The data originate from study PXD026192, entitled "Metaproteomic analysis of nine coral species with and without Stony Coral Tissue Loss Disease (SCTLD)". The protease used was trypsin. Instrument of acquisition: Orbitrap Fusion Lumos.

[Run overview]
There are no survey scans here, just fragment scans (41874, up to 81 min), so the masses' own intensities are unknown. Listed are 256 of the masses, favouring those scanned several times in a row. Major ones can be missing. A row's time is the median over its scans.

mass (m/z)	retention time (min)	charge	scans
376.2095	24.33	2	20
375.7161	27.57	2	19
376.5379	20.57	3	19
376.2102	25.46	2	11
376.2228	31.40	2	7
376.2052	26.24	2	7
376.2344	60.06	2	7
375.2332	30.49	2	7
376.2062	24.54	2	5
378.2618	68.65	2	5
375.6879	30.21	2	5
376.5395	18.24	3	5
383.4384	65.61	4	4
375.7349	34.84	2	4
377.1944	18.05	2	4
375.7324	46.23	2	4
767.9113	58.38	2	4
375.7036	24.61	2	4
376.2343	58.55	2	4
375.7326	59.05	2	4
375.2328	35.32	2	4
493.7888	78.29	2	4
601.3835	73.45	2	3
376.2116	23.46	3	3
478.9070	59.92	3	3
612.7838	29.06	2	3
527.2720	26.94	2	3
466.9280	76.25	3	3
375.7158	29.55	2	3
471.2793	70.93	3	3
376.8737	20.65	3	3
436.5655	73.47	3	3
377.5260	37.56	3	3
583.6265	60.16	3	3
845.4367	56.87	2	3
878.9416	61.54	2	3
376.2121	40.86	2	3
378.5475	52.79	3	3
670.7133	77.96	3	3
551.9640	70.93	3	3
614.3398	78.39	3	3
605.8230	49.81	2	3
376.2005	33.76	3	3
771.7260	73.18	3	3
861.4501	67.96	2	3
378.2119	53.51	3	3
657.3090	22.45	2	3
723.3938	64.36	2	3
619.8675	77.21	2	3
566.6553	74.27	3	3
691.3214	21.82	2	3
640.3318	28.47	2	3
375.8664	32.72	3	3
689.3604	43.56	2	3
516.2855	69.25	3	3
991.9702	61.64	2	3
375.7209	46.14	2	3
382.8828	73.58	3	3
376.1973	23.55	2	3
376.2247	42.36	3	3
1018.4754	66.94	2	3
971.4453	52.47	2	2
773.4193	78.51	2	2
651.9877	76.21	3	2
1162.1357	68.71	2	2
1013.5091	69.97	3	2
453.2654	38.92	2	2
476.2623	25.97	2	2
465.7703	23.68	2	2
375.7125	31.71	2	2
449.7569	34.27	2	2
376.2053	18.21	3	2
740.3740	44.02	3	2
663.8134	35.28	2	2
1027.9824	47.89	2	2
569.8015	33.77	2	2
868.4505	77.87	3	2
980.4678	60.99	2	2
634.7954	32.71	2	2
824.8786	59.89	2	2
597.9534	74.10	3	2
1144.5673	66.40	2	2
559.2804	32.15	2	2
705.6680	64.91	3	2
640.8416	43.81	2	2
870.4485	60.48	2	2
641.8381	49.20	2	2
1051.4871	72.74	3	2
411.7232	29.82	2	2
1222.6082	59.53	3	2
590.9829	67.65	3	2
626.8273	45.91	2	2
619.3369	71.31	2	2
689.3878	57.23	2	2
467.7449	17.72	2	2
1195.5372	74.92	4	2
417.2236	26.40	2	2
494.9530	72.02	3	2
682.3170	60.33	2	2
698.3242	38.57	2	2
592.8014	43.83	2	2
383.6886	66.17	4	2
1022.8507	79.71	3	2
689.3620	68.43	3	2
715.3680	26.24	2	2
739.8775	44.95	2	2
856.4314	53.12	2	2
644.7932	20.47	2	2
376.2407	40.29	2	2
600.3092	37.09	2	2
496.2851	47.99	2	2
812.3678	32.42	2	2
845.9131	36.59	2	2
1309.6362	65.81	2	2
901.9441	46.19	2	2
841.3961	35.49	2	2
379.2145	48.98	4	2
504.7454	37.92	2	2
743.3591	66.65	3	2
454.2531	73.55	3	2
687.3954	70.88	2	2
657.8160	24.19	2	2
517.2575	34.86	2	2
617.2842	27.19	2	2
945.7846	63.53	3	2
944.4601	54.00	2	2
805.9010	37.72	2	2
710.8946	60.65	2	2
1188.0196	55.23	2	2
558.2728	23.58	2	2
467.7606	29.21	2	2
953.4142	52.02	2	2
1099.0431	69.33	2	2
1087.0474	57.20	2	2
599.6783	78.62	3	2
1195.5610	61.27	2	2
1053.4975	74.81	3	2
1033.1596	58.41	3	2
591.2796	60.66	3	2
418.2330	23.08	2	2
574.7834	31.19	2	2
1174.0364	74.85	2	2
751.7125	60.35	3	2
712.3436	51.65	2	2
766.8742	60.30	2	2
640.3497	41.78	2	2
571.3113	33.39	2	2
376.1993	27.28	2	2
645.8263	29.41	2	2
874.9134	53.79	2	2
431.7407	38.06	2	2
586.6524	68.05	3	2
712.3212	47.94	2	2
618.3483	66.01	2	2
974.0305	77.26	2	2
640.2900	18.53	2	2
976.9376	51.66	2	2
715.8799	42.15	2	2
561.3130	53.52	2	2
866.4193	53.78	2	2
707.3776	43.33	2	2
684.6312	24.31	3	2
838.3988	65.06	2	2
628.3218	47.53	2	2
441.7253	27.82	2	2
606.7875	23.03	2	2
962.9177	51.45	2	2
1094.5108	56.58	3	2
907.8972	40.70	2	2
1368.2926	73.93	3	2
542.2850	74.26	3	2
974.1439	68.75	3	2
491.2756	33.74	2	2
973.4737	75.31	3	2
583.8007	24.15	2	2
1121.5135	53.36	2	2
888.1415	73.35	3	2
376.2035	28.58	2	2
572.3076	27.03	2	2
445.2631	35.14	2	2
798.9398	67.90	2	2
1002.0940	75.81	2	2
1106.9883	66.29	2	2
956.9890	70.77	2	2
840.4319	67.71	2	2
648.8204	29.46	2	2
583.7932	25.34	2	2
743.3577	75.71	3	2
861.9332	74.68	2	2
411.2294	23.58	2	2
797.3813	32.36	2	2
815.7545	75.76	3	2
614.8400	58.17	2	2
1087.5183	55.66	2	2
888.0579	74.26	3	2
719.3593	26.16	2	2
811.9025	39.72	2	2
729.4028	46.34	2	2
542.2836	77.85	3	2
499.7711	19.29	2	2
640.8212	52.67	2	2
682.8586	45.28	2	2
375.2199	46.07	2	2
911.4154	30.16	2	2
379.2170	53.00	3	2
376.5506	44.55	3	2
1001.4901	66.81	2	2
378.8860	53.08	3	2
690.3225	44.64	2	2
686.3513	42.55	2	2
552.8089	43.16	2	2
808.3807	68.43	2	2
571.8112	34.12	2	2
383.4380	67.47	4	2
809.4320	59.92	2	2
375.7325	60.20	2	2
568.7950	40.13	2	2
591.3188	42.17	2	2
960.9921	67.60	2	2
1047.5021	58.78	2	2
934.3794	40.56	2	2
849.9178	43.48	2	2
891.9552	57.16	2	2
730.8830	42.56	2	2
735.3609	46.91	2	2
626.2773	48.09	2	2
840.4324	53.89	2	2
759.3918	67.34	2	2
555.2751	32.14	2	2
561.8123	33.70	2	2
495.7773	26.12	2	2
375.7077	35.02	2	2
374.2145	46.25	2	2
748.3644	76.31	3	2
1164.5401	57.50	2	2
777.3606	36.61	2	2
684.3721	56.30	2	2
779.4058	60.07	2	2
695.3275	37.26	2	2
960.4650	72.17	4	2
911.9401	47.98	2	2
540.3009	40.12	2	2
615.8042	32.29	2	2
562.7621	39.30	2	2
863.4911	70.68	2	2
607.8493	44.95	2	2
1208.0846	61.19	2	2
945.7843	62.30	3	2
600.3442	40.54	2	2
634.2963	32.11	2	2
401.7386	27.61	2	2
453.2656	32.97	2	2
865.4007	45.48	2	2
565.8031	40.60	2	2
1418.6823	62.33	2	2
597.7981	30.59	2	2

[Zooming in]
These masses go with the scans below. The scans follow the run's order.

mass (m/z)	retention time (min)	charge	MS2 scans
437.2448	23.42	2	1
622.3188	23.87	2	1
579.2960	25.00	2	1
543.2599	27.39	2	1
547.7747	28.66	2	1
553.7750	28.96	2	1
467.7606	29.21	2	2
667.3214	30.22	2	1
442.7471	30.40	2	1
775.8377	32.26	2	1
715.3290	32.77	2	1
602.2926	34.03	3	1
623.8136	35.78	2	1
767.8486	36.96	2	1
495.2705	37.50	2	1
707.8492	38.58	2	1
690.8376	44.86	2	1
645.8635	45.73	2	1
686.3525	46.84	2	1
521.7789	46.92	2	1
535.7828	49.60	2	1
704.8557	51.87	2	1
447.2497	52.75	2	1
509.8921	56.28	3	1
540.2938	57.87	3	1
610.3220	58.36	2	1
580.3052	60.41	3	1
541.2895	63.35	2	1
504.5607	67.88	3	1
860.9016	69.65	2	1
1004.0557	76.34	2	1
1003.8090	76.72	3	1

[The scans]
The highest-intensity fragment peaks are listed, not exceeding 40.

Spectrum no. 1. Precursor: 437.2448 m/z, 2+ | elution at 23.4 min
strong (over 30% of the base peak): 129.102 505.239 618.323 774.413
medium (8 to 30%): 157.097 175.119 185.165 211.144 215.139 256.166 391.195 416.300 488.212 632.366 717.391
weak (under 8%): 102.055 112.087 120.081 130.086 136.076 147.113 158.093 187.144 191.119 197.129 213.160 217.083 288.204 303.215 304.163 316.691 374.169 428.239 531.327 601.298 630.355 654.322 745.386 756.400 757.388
Best candidate: VGVLNSER 99%
Matched peaks:
- 102.06: immonium E
- 112.09: immonium R-17
- 129.10: a2
- 157.10: b2
- 158.09: y1-17
- 175.12: y1
- 185.17: internal VL-28
- 213.16: internal VL
- 217.08: internal SE
- 256.17: b3
- 304.16: y2
- 374.17: y3-17
- 391.20: y3
- 428.24: p-18^2
- 488.21: y4-17
- 505.24: y4
- 601.30: y5-17
- 618.32: y5
- 717.39: y6
- 756.40: y7-18
- 757.39: y7-17
- 774.41: y7

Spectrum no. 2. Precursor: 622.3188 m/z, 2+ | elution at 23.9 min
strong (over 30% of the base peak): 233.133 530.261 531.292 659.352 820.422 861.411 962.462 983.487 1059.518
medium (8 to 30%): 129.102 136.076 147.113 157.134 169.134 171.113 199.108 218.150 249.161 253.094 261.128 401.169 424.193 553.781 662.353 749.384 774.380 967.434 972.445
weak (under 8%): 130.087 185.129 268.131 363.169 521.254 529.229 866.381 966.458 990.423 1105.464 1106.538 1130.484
Best candidate: ALPTSDQPSTAR 95%
Matched peaks:
- 157.13: a2
- 185.13: b2
- 401.17: internal PTSD
- 521.25: y10-18^2
- 529.23: internal PTSDQ
- 530.26: y10^2
- 531.29: y5
- 659.35: y6
- 774.38: y7
- 861.41: y8
- 962.46: y9
- 1059.52: y10

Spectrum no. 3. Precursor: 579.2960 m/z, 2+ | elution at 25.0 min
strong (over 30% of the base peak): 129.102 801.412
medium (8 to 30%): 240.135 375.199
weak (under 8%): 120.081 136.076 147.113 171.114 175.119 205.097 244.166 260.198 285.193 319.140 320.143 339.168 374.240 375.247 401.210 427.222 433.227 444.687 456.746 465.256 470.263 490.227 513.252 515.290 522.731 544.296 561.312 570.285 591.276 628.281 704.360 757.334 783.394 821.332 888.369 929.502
Best candidate: [+42.0106]-GEKPLTDAER 99%
Matched peaks:
- 175.12: y1
- 339.17: b3-18
- 375.20: y3
- 401.21: y7^2
- 427.22: internal PLTD
- 456.75: y8-17^2
- 465.26: y8^2
- 490.23: y4
- 570.29: p-18^2
- 591.28: y5
- 704.36: y6
- 783.39: b7
- 801.41: y7
- 929.50: y8

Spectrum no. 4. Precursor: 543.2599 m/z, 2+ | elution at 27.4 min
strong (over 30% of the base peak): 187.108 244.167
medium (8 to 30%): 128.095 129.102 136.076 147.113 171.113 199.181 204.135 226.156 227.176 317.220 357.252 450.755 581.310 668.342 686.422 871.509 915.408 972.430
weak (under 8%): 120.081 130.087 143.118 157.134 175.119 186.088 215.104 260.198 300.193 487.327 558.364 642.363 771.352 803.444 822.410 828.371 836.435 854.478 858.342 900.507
Best candidate: LGSGCSSYVGR 99%
Matched peaks:
- 136.08: immonium Y
- 143.12: a2
- 171.11: b2
- 175.12: y1
- 581.31: y5
- 668.34: y6
- 771.35: y7
- 828.37: y8
- 915.41: y9
- 972.43: y10

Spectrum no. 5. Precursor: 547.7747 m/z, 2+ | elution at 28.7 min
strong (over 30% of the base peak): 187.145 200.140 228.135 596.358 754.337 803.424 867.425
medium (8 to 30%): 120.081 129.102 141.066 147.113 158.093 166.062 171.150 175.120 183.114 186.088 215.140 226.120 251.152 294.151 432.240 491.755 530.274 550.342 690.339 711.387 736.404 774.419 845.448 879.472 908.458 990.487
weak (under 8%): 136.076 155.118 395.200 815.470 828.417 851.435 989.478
Best candidate: NIITEETM[+15.9949]K 99%
Matched peaks:
- 129.10: y1-18
- 147.11: y1
- 200.14: a2
- 228.14: b2
- 294.15: y2
- 395.20: y3
- 690.34: y6-64
- 754.34: y6
- 803.42: y7-64
- 867.43: y7

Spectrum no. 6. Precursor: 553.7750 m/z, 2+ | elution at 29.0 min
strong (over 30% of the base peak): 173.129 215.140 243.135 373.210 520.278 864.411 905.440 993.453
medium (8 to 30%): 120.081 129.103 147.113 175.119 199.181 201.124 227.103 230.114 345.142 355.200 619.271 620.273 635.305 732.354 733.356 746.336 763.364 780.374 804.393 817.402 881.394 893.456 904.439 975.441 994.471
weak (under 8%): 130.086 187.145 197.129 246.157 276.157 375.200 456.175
Best candidate: IETQDFPEK 99%
Matched peaks:
- 120.08: immonium F
- 129.10: y1-18
- 130.09: y1-17
- 147.11: y1
- 215.14: a2
- 227.10: internal PE
- 230.11: internal TQ
- 243.14: b2
- 276.16: y2
- 345.14: internal TQD
- 355.20: y3-18
- 373.21: y3
- 520.28: y4
- 635.31: y5
- 746.34: y6-17
- 763.36: y6
- 864.41: y7
- 975.44: y8-18
- 993.45: y8

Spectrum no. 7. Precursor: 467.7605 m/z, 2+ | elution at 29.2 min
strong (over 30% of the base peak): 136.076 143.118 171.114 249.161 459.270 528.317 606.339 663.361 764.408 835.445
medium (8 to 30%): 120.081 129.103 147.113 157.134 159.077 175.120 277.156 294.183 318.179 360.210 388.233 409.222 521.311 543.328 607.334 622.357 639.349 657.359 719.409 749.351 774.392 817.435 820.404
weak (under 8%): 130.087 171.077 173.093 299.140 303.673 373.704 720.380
Best candidate: VATGFANVR 99%
Matched peaks:
- 120.08: immonium F
- 143.12: a2
- 159.08: internal TG
- 171.11: b2
- 173.09: internal AT
- 175.12: y1
- 303.67: y5^2
- 373.70: y7-18^2
- 388.23: y3
- 409.22: y8-18^2
- 459.27: y4
- 606.34: y5
- 663.36: y6
- 764.41: y7
- 817.44: y8-18
- 835.45: y8

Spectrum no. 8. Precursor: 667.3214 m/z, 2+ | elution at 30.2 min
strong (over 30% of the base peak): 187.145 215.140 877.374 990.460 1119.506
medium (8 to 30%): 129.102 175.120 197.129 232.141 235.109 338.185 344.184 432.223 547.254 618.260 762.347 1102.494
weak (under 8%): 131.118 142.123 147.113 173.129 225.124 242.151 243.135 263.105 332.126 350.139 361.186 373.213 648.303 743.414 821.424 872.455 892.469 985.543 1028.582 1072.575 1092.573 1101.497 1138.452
Best candidate: unidentified

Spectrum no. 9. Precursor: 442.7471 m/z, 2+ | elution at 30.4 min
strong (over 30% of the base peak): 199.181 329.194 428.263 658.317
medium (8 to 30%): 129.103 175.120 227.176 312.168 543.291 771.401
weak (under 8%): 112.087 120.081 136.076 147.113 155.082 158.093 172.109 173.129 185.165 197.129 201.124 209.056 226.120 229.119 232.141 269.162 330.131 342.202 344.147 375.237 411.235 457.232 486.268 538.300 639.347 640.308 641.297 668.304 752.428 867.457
Best candidate: LIDDVPGR 99%
Matched peaks:
- 112.09: immonium R-17
- 155.08: internal PG
- 158.09: y1-17
- 175.12: y1
- 197.13: internal VP
- 199.18: a2
- 201.12: internal ID-28
- 227.18: b2
- 229.12: internal ID
- 232.14: y2
- 312.17: y3-17
- 329.19: y3
- 330.13: internal DDV
- 342.20: b3
- 344.15: internal IDD
- 411.24: y4-17
- 428.26: y4
- 457.23: b4
- 543.29: y5
- 640.31: y6-18
- 641.30: y6-17
- 658.32: y6
- 771.40: y7

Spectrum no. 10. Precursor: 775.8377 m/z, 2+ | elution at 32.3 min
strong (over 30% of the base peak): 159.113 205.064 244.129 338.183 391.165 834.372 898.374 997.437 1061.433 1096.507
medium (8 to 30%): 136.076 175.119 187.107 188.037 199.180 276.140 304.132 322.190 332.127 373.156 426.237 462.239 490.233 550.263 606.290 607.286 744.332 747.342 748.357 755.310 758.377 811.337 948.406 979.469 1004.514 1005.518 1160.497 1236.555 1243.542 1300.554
Best candidate: SVGM[+15.9949]VYSGM[+15.9949]GPDYR 99%
Matched peaks:
- 136.08: immonium Y
- 159.11: a2
- 175.12: y1
- 187.11: b2
- 205.06: internal GM[+15.9949]
- 244.13: b3
- 304.13: internal VGM[+15.9949]
- 338.18: y2
- 373.16: b4-18
- 391.17: b4
- 426.24: b5-64
- 462.24: a5
- 490.23: b5
- 550.26: y4
- 607.29: y5
- 747.34: y7-64
- 811.34: y7
- 834.37: y8-64
- 898.37: y8
- 997.44: y9-64
- 1061.43: y9
- 1096.51: y10-64
- 1160.50: y10
- 1243.54: y11-64
- 1300.55: y12-64

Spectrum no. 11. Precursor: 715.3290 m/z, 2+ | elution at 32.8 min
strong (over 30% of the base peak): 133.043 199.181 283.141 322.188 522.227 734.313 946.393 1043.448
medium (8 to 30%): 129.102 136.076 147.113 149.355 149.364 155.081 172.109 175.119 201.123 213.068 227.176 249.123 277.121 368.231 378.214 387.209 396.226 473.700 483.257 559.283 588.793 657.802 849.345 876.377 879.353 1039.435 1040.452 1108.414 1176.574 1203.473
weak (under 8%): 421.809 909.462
Best candidate: LIC[+57.0215]PPDPC[+57.0215]ENSK 99%
Matched peaks:
- 129.10: y1-18
- 133.04: immonium C(cam)
- 147.11: y1
- 199.18: a2
- 227.18: b2
- 387.21: b3
- 473.70: y8^2
- 522.23: y9^2
- 734.31: y6
- 849.35: y7
- 946.39: y8
- 1043.45: y9
- 1203.47: y10

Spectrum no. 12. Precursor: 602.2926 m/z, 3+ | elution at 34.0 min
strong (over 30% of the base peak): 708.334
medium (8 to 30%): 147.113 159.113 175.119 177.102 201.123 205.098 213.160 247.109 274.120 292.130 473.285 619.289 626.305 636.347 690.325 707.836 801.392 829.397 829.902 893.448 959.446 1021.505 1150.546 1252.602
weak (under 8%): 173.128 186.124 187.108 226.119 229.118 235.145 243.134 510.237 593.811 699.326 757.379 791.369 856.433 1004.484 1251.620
Best candidate: FGSVYTEQGKPTGYDR 99%
Matched peaks:
- 159.11: internal SV-28
- 175.12: y1
- 177.10: a2
- 186.12: internal GK
- 187.11: internal SV
- 205.10: b2
- 247.11: y4-17^2
- 274.12: b3-18
- 292.13: b3
- 510.24: y4
- 626.31: y11^2
- 690.33: y6-18
- 699.33: y12-17^2
- 707.84: y12^2
- 708.33: y6
- 757.38: y13^2
- 829.40: y15^2
- 829.90: y15^2 13C
- 893.45: y8
- 1004.48: y9-17
- 1021.51: y9
- 1150.55: y10
- 1251.62: y11

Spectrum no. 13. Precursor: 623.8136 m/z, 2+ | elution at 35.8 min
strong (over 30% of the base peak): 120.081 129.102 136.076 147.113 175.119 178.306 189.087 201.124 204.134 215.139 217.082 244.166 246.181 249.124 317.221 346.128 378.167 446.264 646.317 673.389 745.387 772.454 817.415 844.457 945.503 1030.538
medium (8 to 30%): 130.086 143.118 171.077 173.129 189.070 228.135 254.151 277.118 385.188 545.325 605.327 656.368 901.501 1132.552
Best candidate: SEEEVQVEIGK 99%
Matched peaks:
- 129.10: y1-18
- 130.09: y1-17
- 147.11: y1
- 189.09: a2
- 204.13: y2
- 217.08: b2
- 317.22: y3
- 346.13: b3
- 446.26: y4
- 545.33: y5
- 656.37: y6-17
- 673.39: y6
- 772.45: y7
- 901.50: y8
- 1030.54: y9

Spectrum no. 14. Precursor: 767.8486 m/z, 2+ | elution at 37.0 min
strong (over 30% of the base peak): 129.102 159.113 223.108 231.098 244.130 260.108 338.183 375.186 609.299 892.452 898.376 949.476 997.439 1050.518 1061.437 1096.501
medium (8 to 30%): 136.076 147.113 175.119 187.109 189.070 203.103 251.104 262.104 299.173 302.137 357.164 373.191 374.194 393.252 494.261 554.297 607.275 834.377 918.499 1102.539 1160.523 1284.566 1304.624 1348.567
Compared with scan 10, this peptide measures about 15.98 Da lighter. The peaks in common include that scan's b2, b3, y1, y2, y8 and y9.
Best candidate: SVGMVYSGM[+15.9949]GPDYR 90%
Matched peaks:
- 136.08: immonium Y
- 159.11: a2
- 175.12: y1
- 187.11: b2
- 244.13: b3
- 338.18: y2
- 357.16: b4-18
- 834.38: y8-64
- 898.38: y8
- 997.44: y9-64
- 1061.44: y9
- 1096.50: y10-64
- 1284.57: y12-64
- 1348.57: y12

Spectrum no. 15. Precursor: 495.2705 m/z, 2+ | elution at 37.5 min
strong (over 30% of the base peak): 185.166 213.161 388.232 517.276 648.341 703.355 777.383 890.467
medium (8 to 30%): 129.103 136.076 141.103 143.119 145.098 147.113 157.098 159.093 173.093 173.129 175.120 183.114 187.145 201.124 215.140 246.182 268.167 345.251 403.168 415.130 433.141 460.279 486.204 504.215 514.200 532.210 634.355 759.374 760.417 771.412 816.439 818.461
Best candidate: VLEGMDVVK 99%
Matched peaks:
- 129.10: y1-18
- 147.11: y1
- 185.17: a2
- 213.16: b2
- 246.18: y2
- 345.25: y3
- 403.17: internal GMDV
- 433.14: internal EGMD
- 460.28: y4
- 648.34: y6
- 759.37: y7-18
- 777.38: y7
- 890.47: y8

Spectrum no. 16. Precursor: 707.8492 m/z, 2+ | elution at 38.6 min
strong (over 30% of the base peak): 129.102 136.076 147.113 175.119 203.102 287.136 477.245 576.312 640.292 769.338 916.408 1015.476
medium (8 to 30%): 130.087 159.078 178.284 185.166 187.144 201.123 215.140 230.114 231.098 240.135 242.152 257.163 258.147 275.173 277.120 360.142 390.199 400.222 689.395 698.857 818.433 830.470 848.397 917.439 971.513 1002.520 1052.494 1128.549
Best candidate: TGQIVFESYDQK 99%
Matched peaks:
- 129.10: y1-18
- 130.09: y1-17
- 136.08: immonium Y
- 147.11: y1
- 159.08: b2
- 242.15: internal QI
- 257.16: y2-18
- 258.15: y2-17
- 275.17: y2
- 277.12: internal FE
- 287.14: b3
- 390.20: y3
- 400.22: b4
- 640.29: y5
- 769.34: y6
- 916.41: y7
- 1015.48: y8

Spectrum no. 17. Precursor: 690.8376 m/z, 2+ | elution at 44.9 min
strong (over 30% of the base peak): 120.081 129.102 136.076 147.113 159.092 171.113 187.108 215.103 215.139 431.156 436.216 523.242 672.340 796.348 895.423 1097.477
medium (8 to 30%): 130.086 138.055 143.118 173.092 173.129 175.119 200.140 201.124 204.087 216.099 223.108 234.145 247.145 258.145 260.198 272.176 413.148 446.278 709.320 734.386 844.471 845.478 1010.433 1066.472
Best candidate: LGISDVSWSSDSK 99%
Matched peaks:
- 129.10: y1-18
- 130.09: y1-17
- 143.12: a2
- 147.11: y1
- 159.09: immonium W
- 171.11: b2
- 234.15: y2
- 258.15: internal GIS
- 523.24: y5
- 709.32: y6
- 796.35: y7
- 895.42: y8
- 1010.43: y9
- 1097.48: y10

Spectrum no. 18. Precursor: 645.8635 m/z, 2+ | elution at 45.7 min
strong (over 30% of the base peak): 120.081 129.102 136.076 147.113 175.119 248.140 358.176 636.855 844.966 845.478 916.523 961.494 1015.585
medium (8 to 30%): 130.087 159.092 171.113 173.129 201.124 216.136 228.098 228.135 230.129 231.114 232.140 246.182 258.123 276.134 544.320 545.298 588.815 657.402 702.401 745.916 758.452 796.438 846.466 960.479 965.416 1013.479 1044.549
Best candidate: QFVASTIQAIGR 99%
Matched peaks:
- 120.08: immonium F
- 171.11: internal VA
- 175.12: y1
- 232.14: y2
- 248.14: a2
- 258.12: b2-18
- 276.13: b2
- 358.18: b3-17
- 544.32: y5
- 636.86: p-18^2
- 657.40: y6
- 758.45: y7
- 845.48: y8
- 916.52: y9
- 1015.59: y10

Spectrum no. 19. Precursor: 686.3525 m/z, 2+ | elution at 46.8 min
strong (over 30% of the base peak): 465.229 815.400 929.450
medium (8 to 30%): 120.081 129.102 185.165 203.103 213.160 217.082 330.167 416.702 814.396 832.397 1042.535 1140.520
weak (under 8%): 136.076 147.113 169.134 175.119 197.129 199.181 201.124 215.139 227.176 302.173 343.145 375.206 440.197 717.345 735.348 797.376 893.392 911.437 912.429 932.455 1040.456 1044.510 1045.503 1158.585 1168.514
Best candidate: TDILPPGEWTSR 99%
Matched peaks:
- 175.12: y1
- 199.18: internal IL-28
- 217.08: b2
- 227.18: internal IL
- 302.17: a3
- 330.17: b3
- 416.70: y7^2
- 465.23: y8^2
- 735.35: y6
- 832.40: y7
- 911.44: y8-18
- 912.43: y8-17
- 929.45: y8
- 1042.54: y9

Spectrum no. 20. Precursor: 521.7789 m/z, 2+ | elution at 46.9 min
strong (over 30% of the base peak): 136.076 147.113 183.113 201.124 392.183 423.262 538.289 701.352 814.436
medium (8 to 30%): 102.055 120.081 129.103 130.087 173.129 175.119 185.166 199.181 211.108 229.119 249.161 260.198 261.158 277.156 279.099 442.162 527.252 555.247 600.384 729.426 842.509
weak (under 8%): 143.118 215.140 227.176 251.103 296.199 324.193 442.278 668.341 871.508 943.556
Best candidate: EVLYDYLK 99%
Matched peaks:
- 102.06: a1
- 129.10: y1-18
- 130.09: y1-17
- 136.08: immonium Y
- 147.11: y1
- 201.12: a2
- 211.11: b2-18
- 229.12: b2
- 249.16: internal LY-28
- 251.10: internal YD-28
- 260.20: y2
- 277.16: internal LY
- 279.10: internal YD
- 324.19: b3-18
- 392.18: internal LYD
- 423.26: y3
- 442.16: internal YDY
- 538.29: y4
- 555.25: internal LYDY
- 701.35: y5
- 814.44: y6

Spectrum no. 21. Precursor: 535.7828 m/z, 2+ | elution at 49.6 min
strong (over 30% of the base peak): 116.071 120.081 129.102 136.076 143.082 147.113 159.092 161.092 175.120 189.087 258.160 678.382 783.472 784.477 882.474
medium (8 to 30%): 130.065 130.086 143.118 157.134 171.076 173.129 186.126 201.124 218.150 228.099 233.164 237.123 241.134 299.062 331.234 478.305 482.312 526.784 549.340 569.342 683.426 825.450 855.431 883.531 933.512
Best candidate: STGFEAFLAK 99%
Matched peaks:
- 120.08: immonium F
- 129.10: y1-18
- 130.09: y1-17
- 147.11: y1
- 161.09: a2
- 171.08: b2-18
- 189.09: b2
- 201.12: y2-17
- 218.15: y2
- 228.10: b3-18
- 331.23: y3
- 478.31: y4
- 549.34: y5
- 678.38: y6
- 825.45: y7
- 882.47: y8

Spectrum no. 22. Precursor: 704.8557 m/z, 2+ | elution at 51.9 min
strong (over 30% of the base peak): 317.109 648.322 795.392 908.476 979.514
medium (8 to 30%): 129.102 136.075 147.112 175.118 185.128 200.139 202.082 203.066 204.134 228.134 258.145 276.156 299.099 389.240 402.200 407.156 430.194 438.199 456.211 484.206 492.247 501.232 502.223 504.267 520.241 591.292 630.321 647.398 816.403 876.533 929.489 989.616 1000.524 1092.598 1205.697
Best candidate: DSNLALFGSD[+14.0157]VEK 65% / none of these 35%
Matched peaks:
- 129.10: y1-18
- 147.11: y1
- 185.13: internal LA
- 200.14: internal NL-28
- 202.08: internal SN
- 203.07: b2
- 228.13: internal NL
- 258.15: y2-18
- 276.16: y2
- 299.10: b3-18
- 317.11: b3
- 402.20: a4
- 430.19: b4
- 484.21: b5-17
- 501.23: b5
- 504.27: y4
- 648.32: y6
- 795.39: y7
- 908.48: y8
- 979.51: y9
- 1092.60: y10

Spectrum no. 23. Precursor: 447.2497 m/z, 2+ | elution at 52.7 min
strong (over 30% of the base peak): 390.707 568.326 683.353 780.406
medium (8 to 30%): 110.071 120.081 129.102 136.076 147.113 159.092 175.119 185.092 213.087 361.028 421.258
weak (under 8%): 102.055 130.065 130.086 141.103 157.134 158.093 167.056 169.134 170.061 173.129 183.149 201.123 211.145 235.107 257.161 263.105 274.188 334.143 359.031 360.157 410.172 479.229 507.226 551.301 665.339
Best candidate: LPDFFVR 99%
Matched peaks:
- 120.08: immonium F
- 158.09: y1-17
- 175.12: y1
- 183.15: a2
- 185.09: internal PD-28
- 211.15: b2
- 213.09: internal PD
- 235.11: internal DF-28
- 257.16: y2-17
- 263.11: internal DF
- 274.19: y2
- 360.16: internal PDF
- 390.71: y6^2
- 410.17: internal DFF
- 421.26: y3
- 507.23: internal PDFF
- 551.30: y4-17
- 568.33: y4
- 665.34: y5-18
- 683.35: y5
- 780.41: y6

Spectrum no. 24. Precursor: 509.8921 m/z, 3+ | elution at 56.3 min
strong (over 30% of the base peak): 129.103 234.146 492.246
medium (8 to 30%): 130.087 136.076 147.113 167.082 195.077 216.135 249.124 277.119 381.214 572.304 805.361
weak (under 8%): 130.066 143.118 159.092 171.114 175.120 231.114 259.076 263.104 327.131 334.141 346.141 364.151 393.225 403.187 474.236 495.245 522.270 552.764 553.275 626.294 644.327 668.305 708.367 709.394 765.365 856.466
Best candidate: EM[+15.9949]FDALHDWGYK 99%
Matched peaks:
- 129.10: y1-18
- 130.09: y1-17
- 136.08: immonium Y
- 147.11: y1
- 159.09: immonium W
- 259.08: b2-18
- 334.14: internal FDA
- 403.19: y6^2
- 495.25: y8^2
- 552.76: y9^2
- 553.28: y4
- 626.29: y10^2
- 668.31: y5
- 805.36: y6

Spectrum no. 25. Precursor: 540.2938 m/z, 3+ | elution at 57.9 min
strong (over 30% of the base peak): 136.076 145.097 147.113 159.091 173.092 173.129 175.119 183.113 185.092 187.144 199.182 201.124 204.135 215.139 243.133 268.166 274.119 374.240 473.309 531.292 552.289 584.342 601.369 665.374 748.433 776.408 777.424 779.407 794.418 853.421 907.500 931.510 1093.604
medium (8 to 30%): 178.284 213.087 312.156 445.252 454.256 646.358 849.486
Best candidate: DPGQKPFTFQVGLGK 99%
Matched peaks:
- 147.11: y1
- 185.09: a2
- 204.14: y2
- 213.09: b2
- 374.24: y4
- 473.31: y5
- 584.34: y6-17
- 601.37: y6
- 748.43: y7
- 849.49: y8
- 853.42: b8-18
- 1093.60: y10

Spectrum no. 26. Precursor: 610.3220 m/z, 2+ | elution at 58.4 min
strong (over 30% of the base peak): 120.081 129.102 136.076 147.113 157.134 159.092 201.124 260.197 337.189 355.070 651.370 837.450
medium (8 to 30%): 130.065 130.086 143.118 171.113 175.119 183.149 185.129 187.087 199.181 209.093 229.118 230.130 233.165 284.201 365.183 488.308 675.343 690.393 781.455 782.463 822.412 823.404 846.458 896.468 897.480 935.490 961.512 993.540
Best candidate: unassigned

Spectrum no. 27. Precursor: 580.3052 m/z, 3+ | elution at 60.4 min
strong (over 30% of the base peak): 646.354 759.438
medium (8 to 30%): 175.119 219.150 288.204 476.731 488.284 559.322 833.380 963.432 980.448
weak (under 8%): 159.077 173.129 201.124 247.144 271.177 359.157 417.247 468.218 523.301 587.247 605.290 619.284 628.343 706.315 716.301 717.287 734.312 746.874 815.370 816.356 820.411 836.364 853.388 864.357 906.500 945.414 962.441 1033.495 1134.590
Best candidate: not identified

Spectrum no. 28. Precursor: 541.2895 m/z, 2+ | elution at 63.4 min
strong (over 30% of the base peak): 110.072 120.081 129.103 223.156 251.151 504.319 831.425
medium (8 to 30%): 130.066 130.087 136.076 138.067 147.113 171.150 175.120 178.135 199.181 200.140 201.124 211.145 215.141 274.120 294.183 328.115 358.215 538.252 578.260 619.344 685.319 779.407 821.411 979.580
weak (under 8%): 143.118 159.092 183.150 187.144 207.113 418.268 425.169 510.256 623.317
Best candidate: HLPDDPLFK 99%
Matched peaks:
- 110.07: immonium H
- 120.08: immonium F
- 129.10: y1-18
- 130.09: y1-17
- 147.11: y1
- 183.15: internal LP-28
- 211.15: internal LP
- 223.16: a2
- 251.15: b2
- 294.18: y2
- 328.12: internal PDD
- 358.22: internal PLF
- 425.17: internal PDDP
- 504.32: y4
- 538.25: internal PDDPL
- 578.26: b5
- 619.34: y5
- 685.32: internal PDDPLF
- 831.43: y7

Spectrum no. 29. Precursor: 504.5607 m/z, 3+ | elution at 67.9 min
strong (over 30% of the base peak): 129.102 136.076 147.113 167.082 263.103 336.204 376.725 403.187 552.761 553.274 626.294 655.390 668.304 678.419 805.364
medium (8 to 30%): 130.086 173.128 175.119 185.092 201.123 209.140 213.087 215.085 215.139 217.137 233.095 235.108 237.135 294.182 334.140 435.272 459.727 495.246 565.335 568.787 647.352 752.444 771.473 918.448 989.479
Compared with scan 24, this peptide measures about 15.99 Da lighter. Recurring here: scan 24's y1, y4, y5, y6, y6^2, y8^2, y9^2 and y10^2.
Best candidate: EMFDALHDWGYK 99%
Matched peaks:
- 129.10: y1-18
- 130.09: y1-17
- 136.08: immonium Y
- 147.11: y1
- 233.10: a2
- 334.14: internal FDA
- 403.19: y6^2
- 459.73: y7^2
- 495.25: y8^2
- 552.76: y9^2
- 553.27: y4
- 626.29: y10^2
- 668.30: y5
- 805.36: y6
- 918.45: y7
- 989.48: y8

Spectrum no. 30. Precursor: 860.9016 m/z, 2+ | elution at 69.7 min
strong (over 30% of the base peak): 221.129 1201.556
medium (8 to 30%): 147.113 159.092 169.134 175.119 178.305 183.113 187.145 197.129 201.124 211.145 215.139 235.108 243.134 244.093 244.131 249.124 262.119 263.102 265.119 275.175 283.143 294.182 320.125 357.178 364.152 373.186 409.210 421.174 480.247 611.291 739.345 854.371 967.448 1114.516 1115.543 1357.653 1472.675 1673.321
Best candidate: TFDGVSFLDQMADFK 99%
Matched peaks:
- 147.11: y1
- 221.13: a2
- 235.11: internal SF
- 244.09: internal DQ
- 244.13: internal GVS
- 249.12: b2
- 263.10: internal FD
- 294.18: y2
- 320.13: internal FDG
- 357.18: internal LDQ
- 364.15: b3
- 409.21: y3
- 421.17: b4
- 480.25: y4
- 611.29: y5
- 739.35: y6
- 854.37: y7
- 967.45: y8
- 1114.52: y9
- 1201.56: y10
- 1357.65: y12
- 1472.68: y13

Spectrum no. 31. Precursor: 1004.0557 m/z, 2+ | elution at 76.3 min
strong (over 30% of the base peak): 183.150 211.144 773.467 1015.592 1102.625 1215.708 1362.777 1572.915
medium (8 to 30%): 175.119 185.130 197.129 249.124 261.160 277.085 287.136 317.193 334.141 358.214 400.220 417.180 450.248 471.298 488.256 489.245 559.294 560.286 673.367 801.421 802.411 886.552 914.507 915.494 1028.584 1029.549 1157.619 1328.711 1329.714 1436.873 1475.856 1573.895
Best candidate: ADFTPIFLSEIPLLFQR 99%
Matched peaks:
- 175.12: y1
- 183.15: internal PI-28
- 211.14: internal PI
- 249.12: internal FT
- 261.16: internal IF
- 334.14: b3
- 358.21: internal PIF
- 417.18: b4-18
- 450.25: y3
- 471.30: internal PIFL
- 773.47: y6
- 886.55: y7
- 1015.59: y8
- 1102.63: y9
- 1215.71: y10
- 1362.78: y11
- 1475.86: y12
- 1572.92: y13

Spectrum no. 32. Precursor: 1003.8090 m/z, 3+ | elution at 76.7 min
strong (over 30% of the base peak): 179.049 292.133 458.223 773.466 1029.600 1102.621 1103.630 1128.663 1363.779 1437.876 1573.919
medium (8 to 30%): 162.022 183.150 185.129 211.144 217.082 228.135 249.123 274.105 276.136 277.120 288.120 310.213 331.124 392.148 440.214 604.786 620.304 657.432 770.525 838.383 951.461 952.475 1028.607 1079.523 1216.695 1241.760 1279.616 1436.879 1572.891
Best candidate: FQSSAVM[+15.9949]ALQEASEAYLVGLFEDTNLC[+57.0215] 90%
Matched peaks:
- 179.05: y1
- 276.14: b2
- 288.12: internal EAS
- 292.13: y2
- 331.12: internal DTN
- 392.15: internal FED
- 620.30: b6
- 838.38: b8
- 951.46: b9
- 1079.52: b10
- 1279.62: b12

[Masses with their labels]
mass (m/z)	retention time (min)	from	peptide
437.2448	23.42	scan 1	VGVLNSER
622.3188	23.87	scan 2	ALPTSDQPSTAR
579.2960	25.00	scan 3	[+42.0106]-GEKPLTDAER
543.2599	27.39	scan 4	LGSGCSSYVGR
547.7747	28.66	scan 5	NIITEETM[+15.9949]K
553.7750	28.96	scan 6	IETQDFPEK
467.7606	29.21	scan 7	VATGFANVR
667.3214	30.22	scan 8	unassigned
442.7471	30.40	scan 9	LIDDVPGR
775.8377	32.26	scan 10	SVGM[+15.9949]VYSGM[+15.9949]GPDYR
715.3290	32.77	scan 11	LIC[+57.0215]PPDPC[+57.0215]ENSK
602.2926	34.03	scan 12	FGSVYTEQGKPTGYDR
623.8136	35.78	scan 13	SEEEVQVEIGK
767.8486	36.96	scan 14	SVGMVYSGM[+15.9949]GPDYR
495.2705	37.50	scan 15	VLEGMDVVK
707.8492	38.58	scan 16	TGQIVFESYDQK
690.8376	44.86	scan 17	LGISDVSWSSDSK
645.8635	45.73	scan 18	QFVASTIQAIGR
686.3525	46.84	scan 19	TDILPPGEWTSR
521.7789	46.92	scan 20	EVLYDYLK
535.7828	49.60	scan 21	STGFEAFLAK
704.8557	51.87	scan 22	DSNLALFGSD[+14.0157]VEK (uncertain)
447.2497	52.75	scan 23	LPDFFVR
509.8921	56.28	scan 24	EM[+15.9949]FDALHDWGYK
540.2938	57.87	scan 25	DPGQKPFTFQVGLGK
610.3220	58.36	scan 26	unassigned
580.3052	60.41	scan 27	unassigned
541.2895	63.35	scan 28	HLPDDPLFK
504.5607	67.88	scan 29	EMFDALHDWGYK
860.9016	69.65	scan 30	TFDGVSFLDQMADFK
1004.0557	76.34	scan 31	ADFTPIFLSEIPLLFQR
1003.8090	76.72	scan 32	FQSSAVM[+15.9949]ALQEASEAYLVGLFEDTNLC[+57.0215]